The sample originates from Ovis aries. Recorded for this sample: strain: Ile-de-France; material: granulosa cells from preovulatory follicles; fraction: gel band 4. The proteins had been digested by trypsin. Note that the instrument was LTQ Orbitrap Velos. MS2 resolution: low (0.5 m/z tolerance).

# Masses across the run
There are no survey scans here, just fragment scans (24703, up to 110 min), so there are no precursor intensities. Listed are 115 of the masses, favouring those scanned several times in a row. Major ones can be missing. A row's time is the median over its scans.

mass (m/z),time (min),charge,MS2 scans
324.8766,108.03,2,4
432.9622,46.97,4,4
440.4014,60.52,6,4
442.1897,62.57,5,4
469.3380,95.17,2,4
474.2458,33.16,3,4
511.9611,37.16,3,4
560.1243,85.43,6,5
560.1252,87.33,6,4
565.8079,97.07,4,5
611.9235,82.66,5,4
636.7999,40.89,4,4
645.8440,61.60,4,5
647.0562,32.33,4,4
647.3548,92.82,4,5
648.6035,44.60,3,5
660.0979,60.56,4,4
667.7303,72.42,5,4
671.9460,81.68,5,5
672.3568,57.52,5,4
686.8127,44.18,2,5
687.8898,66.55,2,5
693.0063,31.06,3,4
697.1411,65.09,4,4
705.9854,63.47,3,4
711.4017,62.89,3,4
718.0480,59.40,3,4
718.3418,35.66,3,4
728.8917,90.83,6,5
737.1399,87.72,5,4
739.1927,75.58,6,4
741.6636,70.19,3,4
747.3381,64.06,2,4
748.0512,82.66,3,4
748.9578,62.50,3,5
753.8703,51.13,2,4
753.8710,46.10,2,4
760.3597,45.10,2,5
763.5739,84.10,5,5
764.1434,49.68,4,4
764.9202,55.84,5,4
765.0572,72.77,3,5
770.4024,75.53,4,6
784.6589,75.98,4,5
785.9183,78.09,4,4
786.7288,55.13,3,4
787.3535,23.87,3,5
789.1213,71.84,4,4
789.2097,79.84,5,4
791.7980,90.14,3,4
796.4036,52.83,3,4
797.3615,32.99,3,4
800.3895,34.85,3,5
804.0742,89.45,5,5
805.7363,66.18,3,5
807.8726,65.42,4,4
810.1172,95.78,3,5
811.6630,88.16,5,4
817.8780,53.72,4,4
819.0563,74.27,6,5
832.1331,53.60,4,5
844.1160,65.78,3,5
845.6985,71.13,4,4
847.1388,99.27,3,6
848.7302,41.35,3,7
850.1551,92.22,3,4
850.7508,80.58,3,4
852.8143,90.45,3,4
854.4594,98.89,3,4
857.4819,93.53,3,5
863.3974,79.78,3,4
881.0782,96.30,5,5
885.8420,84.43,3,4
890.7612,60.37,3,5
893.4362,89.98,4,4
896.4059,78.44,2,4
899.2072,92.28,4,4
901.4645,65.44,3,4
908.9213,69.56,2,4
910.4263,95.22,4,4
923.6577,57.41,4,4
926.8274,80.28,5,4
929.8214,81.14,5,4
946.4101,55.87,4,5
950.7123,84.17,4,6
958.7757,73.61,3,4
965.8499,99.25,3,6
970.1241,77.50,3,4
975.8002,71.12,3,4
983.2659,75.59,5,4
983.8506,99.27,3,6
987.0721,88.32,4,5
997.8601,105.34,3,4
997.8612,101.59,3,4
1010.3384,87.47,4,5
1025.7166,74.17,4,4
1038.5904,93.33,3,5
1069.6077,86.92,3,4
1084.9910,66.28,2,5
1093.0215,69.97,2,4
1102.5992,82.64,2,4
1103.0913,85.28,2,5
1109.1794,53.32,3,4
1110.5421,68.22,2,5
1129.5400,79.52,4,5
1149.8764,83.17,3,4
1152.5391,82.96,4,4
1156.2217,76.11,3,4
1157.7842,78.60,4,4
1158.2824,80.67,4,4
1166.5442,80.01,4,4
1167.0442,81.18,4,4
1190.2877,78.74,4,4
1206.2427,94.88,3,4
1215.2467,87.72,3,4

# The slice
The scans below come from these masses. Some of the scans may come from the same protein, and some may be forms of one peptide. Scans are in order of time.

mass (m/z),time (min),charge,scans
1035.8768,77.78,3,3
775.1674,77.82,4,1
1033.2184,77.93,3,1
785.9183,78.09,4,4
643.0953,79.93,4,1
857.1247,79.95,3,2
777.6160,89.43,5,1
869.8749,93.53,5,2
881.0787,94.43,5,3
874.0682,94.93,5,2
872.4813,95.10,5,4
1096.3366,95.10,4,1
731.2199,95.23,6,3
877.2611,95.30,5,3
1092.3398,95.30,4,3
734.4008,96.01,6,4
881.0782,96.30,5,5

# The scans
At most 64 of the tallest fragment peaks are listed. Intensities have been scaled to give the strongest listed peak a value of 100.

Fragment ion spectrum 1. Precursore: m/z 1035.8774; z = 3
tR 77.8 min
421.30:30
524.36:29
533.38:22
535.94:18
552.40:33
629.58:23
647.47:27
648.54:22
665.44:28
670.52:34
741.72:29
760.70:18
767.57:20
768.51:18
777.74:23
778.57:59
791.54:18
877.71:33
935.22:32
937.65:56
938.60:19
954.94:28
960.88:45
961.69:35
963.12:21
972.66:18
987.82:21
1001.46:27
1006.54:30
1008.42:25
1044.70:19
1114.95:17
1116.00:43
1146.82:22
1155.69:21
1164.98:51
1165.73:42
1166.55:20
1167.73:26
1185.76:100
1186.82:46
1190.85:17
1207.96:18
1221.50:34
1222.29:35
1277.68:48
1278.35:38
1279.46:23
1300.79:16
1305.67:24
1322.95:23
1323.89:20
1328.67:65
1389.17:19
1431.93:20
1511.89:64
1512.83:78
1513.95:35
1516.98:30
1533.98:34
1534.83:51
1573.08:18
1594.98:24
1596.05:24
Candidates, best first:
* LLSHTLLVTLAC(+57.02)HLPNDFTPAVHASLDK + a sodium ion in place of a proton (+21.982 Da) (site open) (confidence 0.40)
From: a variant or close relative of Hemoglobin subunit alpha-1/2 (P68240), if the peptide is right
Assignments: 533.38: y(5), 670.52: y(6), 937.65: y(9), 1185.76: y(11), 1533.98: y(14), 767.57: y(14) 2+, 972.66: y(17) 2+, 1008.42: y(18) 2+, 1164.98: y(21) 2+, 1221.50: y(22) 2+, 1277.68: y(23) 2+, 1328.67: y(24) 2+, 552.40: b(5), 665.44: b(6), 778.57: b(7), 877.71: b(8), 1573.08: b(14), 1167.73: y(11)-H2O, 1305.67: y(12)-NH3, 1155.69: y(21)-H2O 2+, 647.47: b(6)-H2O, 960.88: y(26) 3+ or b(17) 2+, 1322.95: b(12) or b(24) 2+, 938.60: y(9) isotope, 1186.82: y(11) isotope

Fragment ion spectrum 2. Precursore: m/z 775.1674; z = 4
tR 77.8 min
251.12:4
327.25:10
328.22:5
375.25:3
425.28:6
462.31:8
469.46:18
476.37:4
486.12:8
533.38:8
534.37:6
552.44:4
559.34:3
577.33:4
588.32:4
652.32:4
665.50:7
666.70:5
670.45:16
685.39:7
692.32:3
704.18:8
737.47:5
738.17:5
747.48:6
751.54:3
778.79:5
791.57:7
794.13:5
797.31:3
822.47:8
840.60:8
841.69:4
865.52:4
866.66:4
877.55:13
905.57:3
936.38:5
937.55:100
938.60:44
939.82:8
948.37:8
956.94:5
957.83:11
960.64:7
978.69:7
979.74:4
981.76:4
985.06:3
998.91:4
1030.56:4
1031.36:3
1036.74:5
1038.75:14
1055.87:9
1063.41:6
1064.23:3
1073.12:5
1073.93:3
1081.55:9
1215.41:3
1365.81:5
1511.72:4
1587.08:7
Candidates, best first:
* LLSHTLLVTLAC(+71.04)HLPNDFTPAVHASLDK (confidence 0.70)
From: a variant or close relative of Hemoglobin subunit alpha-1/2 (P68240), if the peptide is right
Assignments: 375.25: y(3), 462.31: y(4), 533.38: y(5), 670.45: y(6), 840.60: y(8), 937.55: y(9), 469.46: y(9) 2+, 1038.75: y(10), 1511.72: y(14), 552.44: b(5), 665.50: b(6), 877.55: b(8), 978.69: b(9), 737.47: b(13) 2+, 1587.08: b(14), 794.13: b(14) 2+, 1030.56: b(18) 2+, 1081.55: b(19) 2+, 751.54: y(7)-H2O, 822.47: y(8)-H2O, 960.64: b(9)-H2O, 948.37: b(17)-H2O 2+, 841.69: y(8) isotope, 938.60: y(9) isotope, 979.74: b(9) isotope

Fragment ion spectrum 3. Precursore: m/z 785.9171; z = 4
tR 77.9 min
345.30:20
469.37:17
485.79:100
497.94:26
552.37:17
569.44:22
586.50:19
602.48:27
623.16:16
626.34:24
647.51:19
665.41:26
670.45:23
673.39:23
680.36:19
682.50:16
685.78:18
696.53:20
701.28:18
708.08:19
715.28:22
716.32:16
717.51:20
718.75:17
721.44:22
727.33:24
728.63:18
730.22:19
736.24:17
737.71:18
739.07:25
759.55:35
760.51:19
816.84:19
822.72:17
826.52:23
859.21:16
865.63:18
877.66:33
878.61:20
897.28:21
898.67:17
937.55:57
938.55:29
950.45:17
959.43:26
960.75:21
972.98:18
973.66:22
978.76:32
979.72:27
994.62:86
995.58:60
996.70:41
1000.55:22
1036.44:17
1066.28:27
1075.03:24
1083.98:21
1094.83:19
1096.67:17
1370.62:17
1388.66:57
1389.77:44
Candidates, best first:
* LLSHTLLVTLAC(+57.02)HLPNDFTPAVH(+57.02)ASLDK (confidence 0.25)
* LLSHTLLVTLAC(+57.02)HLPNDFTPAVHASLD(+57.02)K (confidence 0.10)
Same sequence; the site is what is uncertain.
From: a variant or close relative of Hemoglobin subunit alpha-1/2 (P68240), if the peptide is right
Assignments for the leading candidate: 727.33: y(6), 826.52: y(7), 994.62: y(9), 497.94: y(9) 2+, 552.37: b(5), 665.41: b(6), 877.66: b(8), 978.76: b(9), 647.51: b(6)-H2O, 960.75: b(9)-H2O or b(26) 3+, 878.61: b(8) isotope, 995.58: y(9) isotope

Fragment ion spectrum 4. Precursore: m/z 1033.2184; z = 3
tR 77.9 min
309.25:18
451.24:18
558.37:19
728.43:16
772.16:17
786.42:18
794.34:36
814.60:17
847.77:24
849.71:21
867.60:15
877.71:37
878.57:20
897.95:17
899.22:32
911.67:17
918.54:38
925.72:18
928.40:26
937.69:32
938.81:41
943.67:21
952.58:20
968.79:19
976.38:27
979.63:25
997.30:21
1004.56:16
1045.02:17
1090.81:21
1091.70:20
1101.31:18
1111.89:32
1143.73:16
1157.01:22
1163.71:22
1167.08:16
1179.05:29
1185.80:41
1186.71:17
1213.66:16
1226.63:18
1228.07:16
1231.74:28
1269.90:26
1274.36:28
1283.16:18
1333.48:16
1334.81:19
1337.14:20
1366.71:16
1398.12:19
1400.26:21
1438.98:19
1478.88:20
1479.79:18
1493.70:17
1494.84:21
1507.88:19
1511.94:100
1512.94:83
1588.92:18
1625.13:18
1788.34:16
Candidates, best first:
* LLSHTLLVTLAC(+71.04)HLPNDFTPAVHASLDK (confidence 0.35)
From: a variant or close relative of Hemoglobin subunit alpha-1/2 (P68240), if the peptide is right
Assignments: 937.69: y(9), 1185.80: y(11), 1511.94: y(14), 1625.13: y(15), 968.79: y(17) 2+, 451.24: b(4), 877.71: b(8), 794.34: b(14) 2+, 1283.16: b(23) 2+, 1494.84: y(14)-NH3, 849.71: a(8) or y(23) 3+, 878.57: b(8) isotope, 1186.71: y(11) isotope, 1512.94: y(14) isotope

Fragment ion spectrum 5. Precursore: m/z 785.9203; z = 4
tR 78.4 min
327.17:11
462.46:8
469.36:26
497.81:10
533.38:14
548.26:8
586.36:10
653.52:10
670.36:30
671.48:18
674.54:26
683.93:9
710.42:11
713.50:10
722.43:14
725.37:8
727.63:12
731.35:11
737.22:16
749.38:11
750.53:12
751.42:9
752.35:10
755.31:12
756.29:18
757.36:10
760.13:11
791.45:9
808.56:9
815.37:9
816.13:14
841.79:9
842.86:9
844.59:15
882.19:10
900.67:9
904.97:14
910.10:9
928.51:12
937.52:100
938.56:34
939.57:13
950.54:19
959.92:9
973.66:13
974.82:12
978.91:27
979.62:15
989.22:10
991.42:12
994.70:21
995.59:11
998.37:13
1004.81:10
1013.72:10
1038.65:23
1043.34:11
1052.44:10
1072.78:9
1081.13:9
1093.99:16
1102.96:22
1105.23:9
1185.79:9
Candidates, best first: none found

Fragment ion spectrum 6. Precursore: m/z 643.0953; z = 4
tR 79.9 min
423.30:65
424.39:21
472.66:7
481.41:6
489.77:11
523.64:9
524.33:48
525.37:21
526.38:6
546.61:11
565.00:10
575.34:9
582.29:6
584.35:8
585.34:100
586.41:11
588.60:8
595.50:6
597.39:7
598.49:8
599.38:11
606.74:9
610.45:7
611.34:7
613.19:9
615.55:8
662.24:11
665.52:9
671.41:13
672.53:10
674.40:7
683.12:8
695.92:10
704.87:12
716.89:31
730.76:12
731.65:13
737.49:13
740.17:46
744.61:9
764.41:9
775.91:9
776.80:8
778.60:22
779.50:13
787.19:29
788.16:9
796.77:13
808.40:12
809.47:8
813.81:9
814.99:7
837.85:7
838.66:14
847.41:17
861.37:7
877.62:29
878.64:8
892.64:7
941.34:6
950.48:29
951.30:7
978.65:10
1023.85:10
Candidates, best first:
* LLSHTLLVTLAC(+57.02)HLPNDFTPAVH (confidence 0.99)
From: a variant or close relative of Hemoglobin subunit alpha-1/2 (P68240)
Assignments: 423.30: y(4), 524.33: y(5), 671.41: y(6), 740.17: y(13) 2+, 796.77: y(14) 2+, 665.52: b(6), 778.60: b(7), 877.62: b(8), 978.65: b(9), 546.61: b(10) 2+, 787.19: b(14) 2+, 892.64: b(16) 2+, 1023.85: b(18) 2+, 424.39: y(4) isotope, 525.37: y(5) isotope, 779.50: b(7) isotope, 878.64: b(8) isotope

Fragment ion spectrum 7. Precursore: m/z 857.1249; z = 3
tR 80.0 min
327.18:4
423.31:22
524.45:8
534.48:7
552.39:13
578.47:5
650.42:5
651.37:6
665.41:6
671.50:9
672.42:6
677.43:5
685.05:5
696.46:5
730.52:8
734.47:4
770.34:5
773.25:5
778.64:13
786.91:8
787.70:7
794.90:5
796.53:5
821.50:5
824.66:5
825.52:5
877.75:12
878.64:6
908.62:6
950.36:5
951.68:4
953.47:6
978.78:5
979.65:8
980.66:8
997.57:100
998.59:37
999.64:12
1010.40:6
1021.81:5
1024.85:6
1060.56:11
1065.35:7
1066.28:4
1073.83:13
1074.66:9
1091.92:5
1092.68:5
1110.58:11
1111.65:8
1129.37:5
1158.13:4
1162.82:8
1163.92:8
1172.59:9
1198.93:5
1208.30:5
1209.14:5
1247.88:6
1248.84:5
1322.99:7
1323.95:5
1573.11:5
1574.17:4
The same neutral mass as scan 6, at another charge and at about the same time. The peaks in common include scan 6's b(6), b(7), b(8), b(9), y(4), y(6) and y(14) 2+.
Candidates, best first:
* LLSHTLLVTLAC(+57.02)HLPNDFTPAVH (confidence 0.99)
From: a variant or close relative of Hemoglobin subunit alpha-1/2 (P68240)
Assignments: 423.31: y(4), 671.50: y(6), 997.57: y(9), 1110.58: y(10), 1247.88: y(11), 796.53: y(14) 2+, 1172.59: y(21) 2+, 552.39: b(5), 665.41: b(6), 778.64: b(7), 877.75: b(8), 978.78: b(9), 1091.92: b(10), 1162.82: b(11), 1322.99: b(12), 730.52: b(13) 2+, 1573.11: b(14), 950.36: b(17) 2+, 1158.13: b(21) 2+, 979.65: y(9)-H2O, 1092.68: y(10)-H2O, 534.48: b(5)-H2O, 1073.83: b(10)-H2O, 878.64: b(8) isotope, 998.59: y(9) isotope, 1074.66: b(10)-H2O isotope, 1111.65: y(10) isotope, 1248.84: y(11) isotope, 1323.95: b(12) isotope, 1574.17: b(14) isotope

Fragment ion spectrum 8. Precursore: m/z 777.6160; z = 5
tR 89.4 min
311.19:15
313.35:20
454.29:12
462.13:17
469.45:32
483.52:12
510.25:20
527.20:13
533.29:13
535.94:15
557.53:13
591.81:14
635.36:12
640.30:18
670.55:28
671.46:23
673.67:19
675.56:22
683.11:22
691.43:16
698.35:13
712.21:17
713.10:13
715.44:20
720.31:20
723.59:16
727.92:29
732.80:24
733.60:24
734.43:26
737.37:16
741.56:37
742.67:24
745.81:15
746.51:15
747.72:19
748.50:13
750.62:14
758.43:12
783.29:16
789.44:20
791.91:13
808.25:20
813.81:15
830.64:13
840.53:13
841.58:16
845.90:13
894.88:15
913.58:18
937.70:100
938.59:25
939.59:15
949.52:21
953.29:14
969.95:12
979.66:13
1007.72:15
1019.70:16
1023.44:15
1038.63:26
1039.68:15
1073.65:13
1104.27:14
Candidates, best first:
* VDPVNFKLLSHTLLVTLAC(+57.02)HLPNDFTPAVHASLDK selected as M+1 (confidence 0.75)
* VDPVNFKLLSHTLLVTLAC(+57.02)HLPN(+0.98)DFTPAVHASLDK (confidence 0.10)
The 1 Da shift has two readings: isotope or deamidation.
From: a variant or close relative of Hemoglobin subunit alpha-1/2 (P68240), if the peptide is right
Assignments for the leading candidate: 533.29: y(5), 670.55: y(6), 840.53: y(8), 937.70: y(9), 469.45: y(9) 2+, 1038.63: y(10), 1104.27: y(20) 2+, 913.58: b(8), 557.53: b(10) 2+, 938.59: y(9) isotope, 1039.68: y(10) isotope

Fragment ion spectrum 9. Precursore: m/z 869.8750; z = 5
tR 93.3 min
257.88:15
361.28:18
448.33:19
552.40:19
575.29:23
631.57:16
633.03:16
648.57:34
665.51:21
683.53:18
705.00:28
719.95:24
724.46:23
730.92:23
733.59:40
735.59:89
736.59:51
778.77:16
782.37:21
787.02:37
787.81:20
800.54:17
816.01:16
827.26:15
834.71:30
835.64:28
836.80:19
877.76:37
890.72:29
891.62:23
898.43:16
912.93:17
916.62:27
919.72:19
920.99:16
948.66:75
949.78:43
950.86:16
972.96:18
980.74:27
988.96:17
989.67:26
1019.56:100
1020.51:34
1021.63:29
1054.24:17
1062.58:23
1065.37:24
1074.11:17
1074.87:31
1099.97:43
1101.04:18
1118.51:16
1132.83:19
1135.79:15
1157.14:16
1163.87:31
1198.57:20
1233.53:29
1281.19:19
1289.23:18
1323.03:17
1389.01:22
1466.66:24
Candidates, best first:
* LLSHTLLVTLAC(+57.02)HLPNDFTPAVHASLDKFLANVSTVLTSK selected as M+1 (confidence 0.90)
From: a variant or close relative of Hemoglobin subunit alpha-1/2 (P68240)
Assignments: 448.33: y(4), 648.57: y(6), 735.59: y(7), 834.71: y(8), 948.66: y(9), 1019.56: y(10), 1132.83: y(11), 1099.97: y(21) 2+, 733.59: y(21) 3+, 1281.19: y(24) 2+, 552.40: b(5), 665.51: b(6), 778.77: b(7), 877.76: b(8), 1323.03: b(12), 787.02: b(14) 2+, 736.59: y(7) isotope, 949.78: y(9) isotope, 1020.51: y(10) isotope

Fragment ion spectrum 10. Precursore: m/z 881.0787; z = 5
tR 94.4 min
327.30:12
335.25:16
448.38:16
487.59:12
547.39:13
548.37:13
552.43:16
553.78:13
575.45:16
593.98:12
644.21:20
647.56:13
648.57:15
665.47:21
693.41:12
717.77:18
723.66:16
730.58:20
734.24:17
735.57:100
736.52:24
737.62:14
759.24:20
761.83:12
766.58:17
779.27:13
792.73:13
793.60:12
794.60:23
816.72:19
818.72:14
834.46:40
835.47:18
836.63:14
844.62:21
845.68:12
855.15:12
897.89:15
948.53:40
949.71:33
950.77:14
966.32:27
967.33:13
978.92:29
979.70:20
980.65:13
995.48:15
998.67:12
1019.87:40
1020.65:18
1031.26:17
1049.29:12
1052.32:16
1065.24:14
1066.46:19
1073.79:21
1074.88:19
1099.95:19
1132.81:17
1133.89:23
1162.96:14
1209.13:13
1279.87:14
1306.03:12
Candidates, best first:
* LLSHTLLVTLAC(+57.02)H(+57.02)LPNDFTPAVHASLDKFLANVSTVLTSK (confidence 0.20)
* LLSHTLLVTLAC(+57.02)HLPNDFTPAVH(+57.02)ASLDKFLANVSTVLTSK (confidence 0.15)
* LLSHTLLVTLAC(+57.02)HLPND(+57.02)FTPAVHASLDKFLANVSTVLTSK (confidence 0.15)
* LLSHTLLVTLAC(+57.02)HLPNDFTPAVHASLDK(+57.02)FLANVSTVLTSK (confidence 0.10)
Same sequence; the site is what is uncertain.
From: a variant or close relative of Hemoglobin subunit alpha-1/2 (P68240), if the peptide is right
Assignments for the leading candidate: 335.25: y(3), 448.38: y(4), 547.39: y(5), 648.57: y(6), 735.57: y(7), 834.46: y(8), 948.53: y(9), 1019.87: y(10), 1132.81: y(11), 1279.87: y(12), 966.32: y(18) 2+, 1099.95: y(21) 2+, 552.43: b(5), 665.47: b(6), 1162.96: b(11), 759.24: b(13) 2+, 1052.32: b(18) 2+, 647.56: b(6)-H2O, 1073.79: b(10)-H2O, 978.92: b(17) 2+ or b(9), 736.52: y(7) isotope, 835.47: y(8) isotope

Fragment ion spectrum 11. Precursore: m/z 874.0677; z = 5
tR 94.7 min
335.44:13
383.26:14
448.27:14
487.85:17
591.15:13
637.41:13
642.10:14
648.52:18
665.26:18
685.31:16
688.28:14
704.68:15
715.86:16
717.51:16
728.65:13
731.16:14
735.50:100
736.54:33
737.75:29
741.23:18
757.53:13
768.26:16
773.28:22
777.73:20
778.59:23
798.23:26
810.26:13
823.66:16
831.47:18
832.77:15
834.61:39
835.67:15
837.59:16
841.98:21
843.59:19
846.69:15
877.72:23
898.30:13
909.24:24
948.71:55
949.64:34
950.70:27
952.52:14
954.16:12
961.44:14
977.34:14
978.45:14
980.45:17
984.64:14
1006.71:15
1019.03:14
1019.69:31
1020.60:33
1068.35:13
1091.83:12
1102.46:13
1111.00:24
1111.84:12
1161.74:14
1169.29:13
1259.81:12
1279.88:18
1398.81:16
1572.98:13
Relative to scan 7, this peptide measures about 1796.95 Da heavier. Shared peaks include that scan's b(7), b(8), b(10) and b(14).
Candidates, best first:
* LLSHTLLVTLAC(+57.02)HLPNDFTPAVHASLDKFLANVSTVLTSK + a sodium ion in place of a proton (+21.982 Da) (site open) (confidence 0.90)
From: a variant or close relative of Hemoglobin subunit alpha-1/2 (P68240)
Assignments: 335.44: y(3), 448.27: y(4), 648.52: y(6), 735.50: y(7), 834.61: y(8), 948.71: y(9), 1019.69: y(10), 1279.88: y(12), 704.68: y(13) 2+, 977.34: y(18) 2+, 778.59: b(7), 877.72: b(8), 1091.83: b(10), 1572.98: b(14), 717.51: y(7)-H2O, 736.54: y(7) isotope, 949.64: y(9) isotope

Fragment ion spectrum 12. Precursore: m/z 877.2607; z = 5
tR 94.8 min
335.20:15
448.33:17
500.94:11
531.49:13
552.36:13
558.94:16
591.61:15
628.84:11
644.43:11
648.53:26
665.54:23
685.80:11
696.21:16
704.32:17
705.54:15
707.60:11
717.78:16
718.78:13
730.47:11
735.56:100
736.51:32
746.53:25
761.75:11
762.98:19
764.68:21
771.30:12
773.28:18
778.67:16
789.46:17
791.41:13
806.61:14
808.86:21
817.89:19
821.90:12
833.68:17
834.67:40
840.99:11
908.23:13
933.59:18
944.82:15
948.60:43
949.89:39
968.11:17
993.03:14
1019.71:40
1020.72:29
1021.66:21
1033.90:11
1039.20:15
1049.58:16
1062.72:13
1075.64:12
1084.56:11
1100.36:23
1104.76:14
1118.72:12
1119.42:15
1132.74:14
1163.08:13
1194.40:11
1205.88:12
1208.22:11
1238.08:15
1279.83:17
Candidates, best first:
* LLSHTLLVTLAC(+57.02)HLPNDFTPAVHASLDKFLANVSTVLTSK and a calcium ion in place of two protons (+37.947 Da), position not fixed by the fragments (confidence 0.40)
From: a variant or close relative of Hemoglobin subunit alpha-1/2 (P68240), if the peptide is right
Assignments: 335.20: y(3), 448.33: y(4), 648.53: y(6), 735.56: y(7), 834.67: y(8), 948.60: y(9), 1019.71: y(10), 1132.74: y(11), 1279.83: y(12), 1118.72: y(21) 2+, 552.36: b(5), 665.54: b(6), 778.67: b(7), 949.89: b(17) 2+, 736.51: y(7) isotope, 1020.72: y(10) isotope

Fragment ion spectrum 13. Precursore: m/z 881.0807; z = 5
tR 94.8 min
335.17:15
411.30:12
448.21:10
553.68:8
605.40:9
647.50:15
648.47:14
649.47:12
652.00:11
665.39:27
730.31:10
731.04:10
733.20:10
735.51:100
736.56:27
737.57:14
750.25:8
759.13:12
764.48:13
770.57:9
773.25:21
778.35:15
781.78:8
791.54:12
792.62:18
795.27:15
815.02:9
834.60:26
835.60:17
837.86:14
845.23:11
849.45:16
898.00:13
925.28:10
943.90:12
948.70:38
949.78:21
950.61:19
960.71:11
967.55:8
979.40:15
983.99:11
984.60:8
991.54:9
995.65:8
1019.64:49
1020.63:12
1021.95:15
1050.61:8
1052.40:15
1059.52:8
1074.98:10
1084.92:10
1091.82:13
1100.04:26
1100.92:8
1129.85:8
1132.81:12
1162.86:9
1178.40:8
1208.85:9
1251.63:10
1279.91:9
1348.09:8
Candidates, best first:
* LLSHTLLVTLAC(+57.02)HLPNDFTPAVHASLDK(+57.02)FLANVSTVLTSK (confidence 0.30)
* LLSHTLLVTLAC(+57.02)HLPNDFTPAVH(+57.02)ASLDKFLANVSTVLTSK (confidence 0.15)
* LLSHTLLVTLAC(+57.02)H(+57.02)LPNDFTPAVHASLDKFLANVSTVLTSK (confidence 0.10)
* LLSHTLLVTLAC(+57.02)HLPND(+57.02)FTPAVHASLDKFLANVSTVLTSK (confidence 0.05)
Same sequence; the site is what is uncertain.
From: a variant or close relative of Hemoglobin subunit alpha-1/2 (P68240), if the peptide is right
Assignments for the leading candidate: 335.17: y(3), 448.21: y(4), 735.51: y(7), 834.60: y(8), 948.70: y(9), 1019.64: y(10), 1132.81: y(11), 1279.91: y(12), 733.20: y(13) 2+, 1208.85: y(33) 3+, 665.39: b(6), 1091.82: b(10), 1162.86: b(11), 647.50: b(6)-H2O, 960.71: b(9)-H2O, 736.56: y(7) isotope, 835.60: y(8) isotope, 949.78: y(9) isotope, 1020.63: y(10) isotope

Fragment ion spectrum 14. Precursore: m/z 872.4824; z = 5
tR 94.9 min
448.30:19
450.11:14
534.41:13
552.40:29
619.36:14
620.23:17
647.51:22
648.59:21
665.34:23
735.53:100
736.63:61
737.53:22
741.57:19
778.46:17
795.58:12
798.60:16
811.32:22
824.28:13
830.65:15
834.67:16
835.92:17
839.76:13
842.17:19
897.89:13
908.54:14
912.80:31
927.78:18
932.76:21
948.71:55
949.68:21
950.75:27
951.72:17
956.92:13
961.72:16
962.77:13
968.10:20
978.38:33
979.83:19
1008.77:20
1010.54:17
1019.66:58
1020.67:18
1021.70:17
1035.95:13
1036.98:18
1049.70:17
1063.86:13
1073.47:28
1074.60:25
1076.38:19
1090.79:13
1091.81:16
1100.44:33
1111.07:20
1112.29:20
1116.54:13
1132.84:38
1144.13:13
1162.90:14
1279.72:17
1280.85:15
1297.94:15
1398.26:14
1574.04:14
Candidates, best first:
* LLSHTLLVTLAC(+71.04)HLPNDFTPAVHASLDKFLANVSTVLTSK (confidence 0.35)
From: a variant or close relative of Hemoglobin subunit alpha-1/2 (P68240), if the peptide is right
Assignments: 448.30: y(4), 735.53: y(7), 834.67: y(8), 948.71: y(9), 1019.66: y(10), 1132.84: y(11), 1279.72: y(12), 552.40: b(5), 665.34: b(6), 778.46: b(7), 1091.81: b(10), 1162.90: b(11), 534.41: b(5)-H2O, 647.51: b(6)-H2O, 736.63: y(7) isotope, 949.68: y(9) isotope, 1020.67: y(10) isotope, 1280.85: y(12) isotope

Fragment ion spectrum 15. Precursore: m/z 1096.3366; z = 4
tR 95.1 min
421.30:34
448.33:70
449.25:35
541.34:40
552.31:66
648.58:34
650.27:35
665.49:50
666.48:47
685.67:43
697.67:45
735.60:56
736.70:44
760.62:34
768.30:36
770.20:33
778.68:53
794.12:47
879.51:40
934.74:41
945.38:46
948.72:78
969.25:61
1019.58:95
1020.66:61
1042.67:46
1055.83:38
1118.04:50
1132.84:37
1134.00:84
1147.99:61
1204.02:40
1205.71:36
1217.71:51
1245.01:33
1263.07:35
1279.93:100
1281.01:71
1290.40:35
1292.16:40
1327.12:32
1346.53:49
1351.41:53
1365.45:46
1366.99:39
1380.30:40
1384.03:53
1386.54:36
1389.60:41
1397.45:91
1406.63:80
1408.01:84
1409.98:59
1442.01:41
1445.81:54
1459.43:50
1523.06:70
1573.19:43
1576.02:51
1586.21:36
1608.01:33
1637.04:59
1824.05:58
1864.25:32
Candidates, best first:
* LLSHTLLVTLAC(+71.04)HHPNDFTPAVHASLDKFLANVSTVLTSK (confidence 0.30)
From: a variant or close relative of Hemoglobin subunit alpha-1/2 (P68240), if the peptide is right
Assignments: 448.33: y(4), 648.58: y(6), 735.60: y(7), 948.72: y(9), 1132.84: y(11), 1279.93: y(12), 1408.01: y(13), 1523.06: y(14), 665.49: b(6), 778.68: b(7), 969.25: b(17) 2+, 1042.67: b(18) 2+, 760.62: b(7)-H2O, 1281.01: y(12) isotope

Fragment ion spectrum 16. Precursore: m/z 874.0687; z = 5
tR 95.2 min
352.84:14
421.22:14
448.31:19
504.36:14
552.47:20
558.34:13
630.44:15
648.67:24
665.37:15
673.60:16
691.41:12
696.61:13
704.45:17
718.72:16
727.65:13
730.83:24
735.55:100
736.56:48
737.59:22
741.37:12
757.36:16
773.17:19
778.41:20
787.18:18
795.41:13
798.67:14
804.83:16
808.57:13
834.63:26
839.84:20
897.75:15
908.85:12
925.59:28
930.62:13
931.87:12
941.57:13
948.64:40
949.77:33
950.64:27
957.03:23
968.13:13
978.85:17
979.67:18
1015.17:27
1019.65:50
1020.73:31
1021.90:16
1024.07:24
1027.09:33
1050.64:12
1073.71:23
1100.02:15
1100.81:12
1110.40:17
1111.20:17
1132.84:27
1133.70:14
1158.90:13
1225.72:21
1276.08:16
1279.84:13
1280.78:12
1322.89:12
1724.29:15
Candidates, best first: unidentified

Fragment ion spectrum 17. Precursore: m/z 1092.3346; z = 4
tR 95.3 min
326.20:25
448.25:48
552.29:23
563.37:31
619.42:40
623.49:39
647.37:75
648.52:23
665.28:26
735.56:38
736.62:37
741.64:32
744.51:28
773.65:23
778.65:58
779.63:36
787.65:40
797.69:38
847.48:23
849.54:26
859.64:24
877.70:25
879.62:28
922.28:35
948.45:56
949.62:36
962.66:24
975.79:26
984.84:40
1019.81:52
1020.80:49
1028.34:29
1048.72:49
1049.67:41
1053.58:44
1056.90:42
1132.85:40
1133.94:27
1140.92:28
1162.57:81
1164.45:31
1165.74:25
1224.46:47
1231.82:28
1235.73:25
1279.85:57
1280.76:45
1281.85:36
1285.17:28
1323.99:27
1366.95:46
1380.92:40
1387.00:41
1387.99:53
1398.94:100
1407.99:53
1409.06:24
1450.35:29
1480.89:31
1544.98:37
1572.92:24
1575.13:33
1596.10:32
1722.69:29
Candidates, best first: none found

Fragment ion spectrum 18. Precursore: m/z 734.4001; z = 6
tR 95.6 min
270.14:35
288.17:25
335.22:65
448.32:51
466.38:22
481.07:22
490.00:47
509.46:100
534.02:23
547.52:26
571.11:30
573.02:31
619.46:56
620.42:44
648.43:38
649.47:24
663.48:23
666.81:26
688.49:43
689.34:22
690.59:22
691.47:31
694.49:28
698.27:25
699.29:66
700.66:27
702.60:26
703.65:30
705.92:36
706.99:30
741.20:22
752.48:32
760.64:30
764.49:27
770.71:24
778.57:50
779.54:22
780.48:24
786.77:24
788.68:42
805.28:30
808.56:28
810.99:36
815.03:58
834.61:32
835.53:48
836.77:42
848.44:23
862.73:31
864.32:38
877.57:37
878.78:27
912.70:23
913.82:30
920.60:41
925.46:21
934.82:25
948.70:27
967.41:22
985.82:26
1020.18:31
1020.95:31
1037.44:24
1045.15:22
Candidates, best first:
* LLSHTLLVTLAC(+57.02)HLPNDFTPAVHASLDK(+57.02)FLANVSTVLTSK (confidence 0.10)
* LLSHTLLVTLAC(+57.02)HLPNDFTPAVH(+57.02)ASLDKFLANVSTVLTSK (confidence 0.05)
* LLSHTLLVTLAC(+57.02)H(+57.02)LPNDFTPAVHASLDKFLANVSTVLTSK (confidence 0.05)
Same sequence; the site is what is uncertain.
From: a variant or close relative of Hemoglobin subunit alpha-1/2 (P68240), if the peptide is right
Assignments for the leading candidate: 335.22: y(3), 448.32: y(4), 547.52: y(5), 648.43: y(6), 834.61: y(8), 948.70: y(9), 752.48: y(21) 3+, 778.57: b(7), 877.57: b(8), 490.00: b(9) 2+, 835.53: b(15) 2+ or y(23) 3+, 779.54: b(7) isotope

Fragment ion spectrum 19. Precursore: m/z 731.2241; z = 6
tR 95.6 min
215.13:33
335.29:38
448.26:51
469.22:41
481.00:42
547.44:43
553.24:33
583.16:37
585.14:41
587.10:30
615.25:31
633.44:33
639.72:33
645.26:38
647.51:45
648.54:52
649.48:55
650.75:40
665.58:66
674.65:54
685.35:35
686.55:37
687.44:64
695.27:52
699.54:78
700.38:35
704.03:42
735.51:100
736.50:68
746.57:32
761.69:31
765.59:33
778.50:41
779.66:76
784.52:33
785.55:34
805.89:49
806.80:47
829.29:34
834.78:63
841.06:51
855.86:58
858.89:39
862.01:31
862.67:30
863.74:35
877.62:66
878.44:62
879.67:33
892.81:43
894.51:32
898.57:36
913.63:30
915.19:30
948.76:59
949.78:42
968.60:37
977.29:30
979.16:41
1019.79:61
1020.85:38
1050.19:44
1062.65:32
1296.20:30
Candidates, best first: no confident match

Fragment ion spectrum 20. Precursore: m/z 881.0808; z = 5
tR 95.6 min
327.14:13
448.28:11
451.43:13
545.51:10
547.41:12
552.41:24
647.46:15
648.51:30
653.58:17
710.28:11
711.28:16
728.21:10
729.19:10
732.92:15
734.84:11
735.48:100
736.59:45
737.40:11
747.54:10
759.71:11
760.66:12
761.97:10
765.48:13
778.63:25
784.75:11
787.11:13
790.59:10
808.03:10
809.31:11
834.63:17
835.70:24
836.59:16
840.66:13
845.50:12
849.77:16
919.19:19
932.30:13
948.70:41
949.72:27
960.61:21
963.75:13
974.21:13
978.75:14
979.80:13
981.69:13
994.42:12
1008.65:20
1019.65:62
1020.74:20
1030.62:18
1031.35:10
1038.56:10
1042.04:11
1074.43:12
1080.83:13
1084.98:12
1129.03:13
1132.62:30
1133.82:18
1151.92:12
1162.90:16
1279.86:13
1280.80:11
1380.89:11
Candidates, best first: unidentified

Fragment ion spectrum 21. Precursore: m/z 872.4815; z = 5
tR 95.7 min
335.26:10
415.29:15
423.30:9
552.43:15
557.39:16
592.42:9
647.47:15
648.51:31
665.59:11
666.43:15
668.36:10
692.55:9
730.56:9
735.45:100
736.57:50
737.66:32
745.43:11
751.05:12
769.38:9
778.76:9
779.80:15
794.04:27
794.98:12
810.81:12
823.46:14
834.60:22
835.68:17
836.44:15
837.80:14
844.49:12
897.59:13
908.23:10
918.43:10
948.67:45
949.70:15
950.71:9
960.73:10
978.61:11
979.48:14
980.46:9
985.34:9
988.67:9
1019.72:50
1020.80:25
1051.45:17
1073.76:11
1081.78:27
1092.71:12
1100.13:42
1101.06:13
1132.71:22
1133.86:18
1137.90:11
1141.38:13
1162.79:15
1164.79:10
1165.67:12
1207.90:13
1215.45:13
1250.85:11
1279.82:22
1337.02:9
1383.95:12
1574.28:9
Candidates, best first:
* LLSHTLLVTLAC(+71.04)HLPNDFTPAVHASLDKFLANVSTVLTSK (confidence 0.35)
From: a variant or close relative of Hemoglobin subunit alpha-1/2 (P68240), if the peptide is right
Assignments: 335.26: y(3), 648.51: y(6), 735.45: y(7), 834.60: y(8), 948.67: y(9), 1019.72: y(10), 1132.71: y(11), 1279.82: y(12), 897.59: y(17) 2+, 1051.45: y(20) 2+, 552.43: b(5), 665.59: b(6), 978.61: b(9), 1162.79: b(11), 1337.02: b(12), 794.04: b(14) 2+, 1141.38: y(22)-H2O 2+, 647.47: b(6)-H2O, 960.73: b(9)-H2O, 1073.76: b(10)-H2O, 736.57: y(7) isotope, 949.70: y(9) isotope, 1020.80: y(10) isotope, 1133.86: y(11) isotope

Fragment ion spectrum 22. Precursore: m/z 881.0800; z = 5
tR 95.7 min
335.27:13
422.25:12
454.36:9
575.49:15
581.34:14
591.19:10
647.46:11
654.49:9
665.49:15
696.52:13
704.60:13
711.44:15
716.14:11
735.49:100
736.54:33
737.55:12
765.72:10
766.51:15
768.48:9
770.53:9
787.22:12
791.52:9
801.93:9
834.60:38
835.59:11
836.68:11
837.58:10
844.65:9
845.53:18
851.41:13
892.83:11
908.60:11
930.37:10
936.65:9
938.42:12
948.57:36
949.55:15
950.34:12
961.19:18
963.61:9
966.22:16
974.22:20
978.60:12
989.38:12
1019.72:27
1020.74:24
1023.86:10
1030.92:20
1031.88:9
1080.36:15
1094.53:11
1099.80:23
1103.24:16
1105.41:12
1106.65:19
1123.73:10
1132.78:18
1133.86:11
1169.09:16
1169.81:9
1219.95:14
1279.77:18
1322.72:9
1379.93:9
Candidates, best first: unidentified

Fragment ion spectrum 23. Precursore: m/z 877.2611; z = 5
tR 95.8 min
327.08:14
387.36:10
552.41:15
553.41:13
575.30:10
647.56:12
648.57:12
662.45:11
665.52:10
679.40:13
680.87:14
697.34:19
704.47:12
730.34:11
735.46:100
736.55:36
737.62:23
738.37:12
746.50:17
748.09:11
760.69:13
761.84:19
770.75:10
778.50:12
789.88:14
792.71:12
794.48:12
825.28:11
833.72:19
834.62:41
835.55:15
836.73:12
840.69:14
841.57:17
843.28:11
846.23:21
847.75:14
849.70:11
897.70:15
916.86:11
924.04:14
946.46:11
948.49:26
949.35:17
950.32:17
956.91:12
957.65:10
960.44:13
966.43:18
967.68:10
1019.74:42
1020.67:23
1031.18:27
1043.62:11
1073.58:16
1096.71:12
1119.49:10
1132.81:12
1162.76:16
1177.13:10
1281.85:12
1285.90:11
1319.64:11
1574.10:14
Candidates, best first: no confident match

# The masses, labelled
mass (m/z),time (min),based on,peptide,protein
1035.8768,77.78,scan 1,LLSHTLLVTLAC(+57.02)HLPNDFTPAVHASLDK with a sodium ion in place of a proton (+21.982 Da); the site is not settled (only a guess),"a variant or close relative of Hemoglobin subunit alpha-1/2 (P68240), if the peptide is right"
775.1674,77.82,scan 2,LLSHTLLVTLAC(+71.04)HLPNDFTPAVHASLDK (uncertain),"a variant or close relative of Hemoglobin subunit alpha-1/2 (P68240), if the peptide is right"
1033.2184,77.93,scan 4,LLSHTLLVTLAC(+71.04)HLPNDFTPAVHASLDK (only a guess),"a variant or close relative of Hemoglobin subunit alpha-1/2 (P68240), if the peptide is right"
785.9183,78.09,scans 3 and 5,LLSHTLLVTLAC(+57.02)HLPNDFTPAVH(+57.02)ASLDK (only a guess),"a variant or close relative of Hemoglobin subunit alpha-1/2 (P68240), if the peptide is right"
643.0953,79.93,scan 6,LLSHTLLVTLAC(+57.02)HLPNDFTPAVH,a variant or close relative of Hemoglobin subunit alpha-1/2 (P68240)
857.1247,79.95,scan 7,LLSHTLLVTLAC(+57.02)HLPNDFTPAVH,a variant or close relative of Hemoglobin subunit alpha-1/2 (P68240)
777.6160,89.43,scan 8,VDPVNFKLLSHTLLVTLAC(+57.02)HLPNDFTPAVHASLDK selected as M+1 (uncertain),"a variant or close relative of Hemoglobin subunit alpha-1/2 (P68240), if the peptide is right"
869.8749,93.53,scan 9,LLSHTLLVTLAC(+57.02)HLPNDFTPAVHASLDKFLANVSTVLTSK selected as M+1,a variant or close relative of Hemoglobin subunit alpha-1/2 (P68240)
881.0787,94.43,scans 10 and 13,LLSHTLLVTLAC(+57.02)HLPNDFTPAVHASLDK(+57.02)FLANVSTVLTSK (only a guess),"a variant or close relative of Hemoglobin subunit alpha-1/2 (P68240), if the peptide is right"
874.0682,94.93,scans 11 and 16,LLSHTLLVTLAC(+57.02)HLPNDFTPAVHASLDKFLANVSTVLTSK with a sodium ion in place of a proton (+21.982 Da); the site is not settled,a variant or close relative of Hemoglobin subunit alpha-1/2 (P68240)
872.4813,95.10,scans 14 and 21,LLSHTLLVTLAC(+71.04)HLPNDFTPAVHASLDKFLANVSTVLTSK (only a guess),"a variant or close relative of Hemoglobin subunit alpha-1/2 (P68240), if the peptide is right"
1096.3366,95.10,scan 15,LLSHTLLVTLAC(+71.04)HHPNDFTPAVHASLDKFLANVSTVLTSK (only a guess),"a variant or close relative of Hemoglobin subunit alpha-1/2 (P68240), if the peptide is right"
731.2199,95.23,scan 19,unknown,-
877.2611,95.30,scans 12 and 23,LLSHTLLVTLAC(+57.02)HLPNDFTPAVHASLDKFLANVSTVLTSK + a calcium ion in place of two protons (+37.947 Da) (site open) (only a guess),"a variant or close relative of Hemoglobin subunit alpha-1/2 (P68240), if the peptide is right"
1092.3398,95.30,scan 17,unknown,-
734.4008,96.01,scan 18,LLSHTLLVTLAC(+57.02)HLPNDFTPAVHASLDK(+57.02)FLANVSTVLTSK (only a guess),"a variant or close relative of Hemoglobin subunit alpha-1/2 (P68240), if the peptide is right"
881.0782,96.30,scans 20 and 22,unknown,-

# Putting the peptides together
- Scans 6, 7, 9 and 11: 2 peptides of Hemoglobin subunit alpha-1/2 (P68240) or of its close relatives. Scans 1, 2, 3, 4, 8, 10, 12, 13, 14, 15, 18 and 21 may belong here too.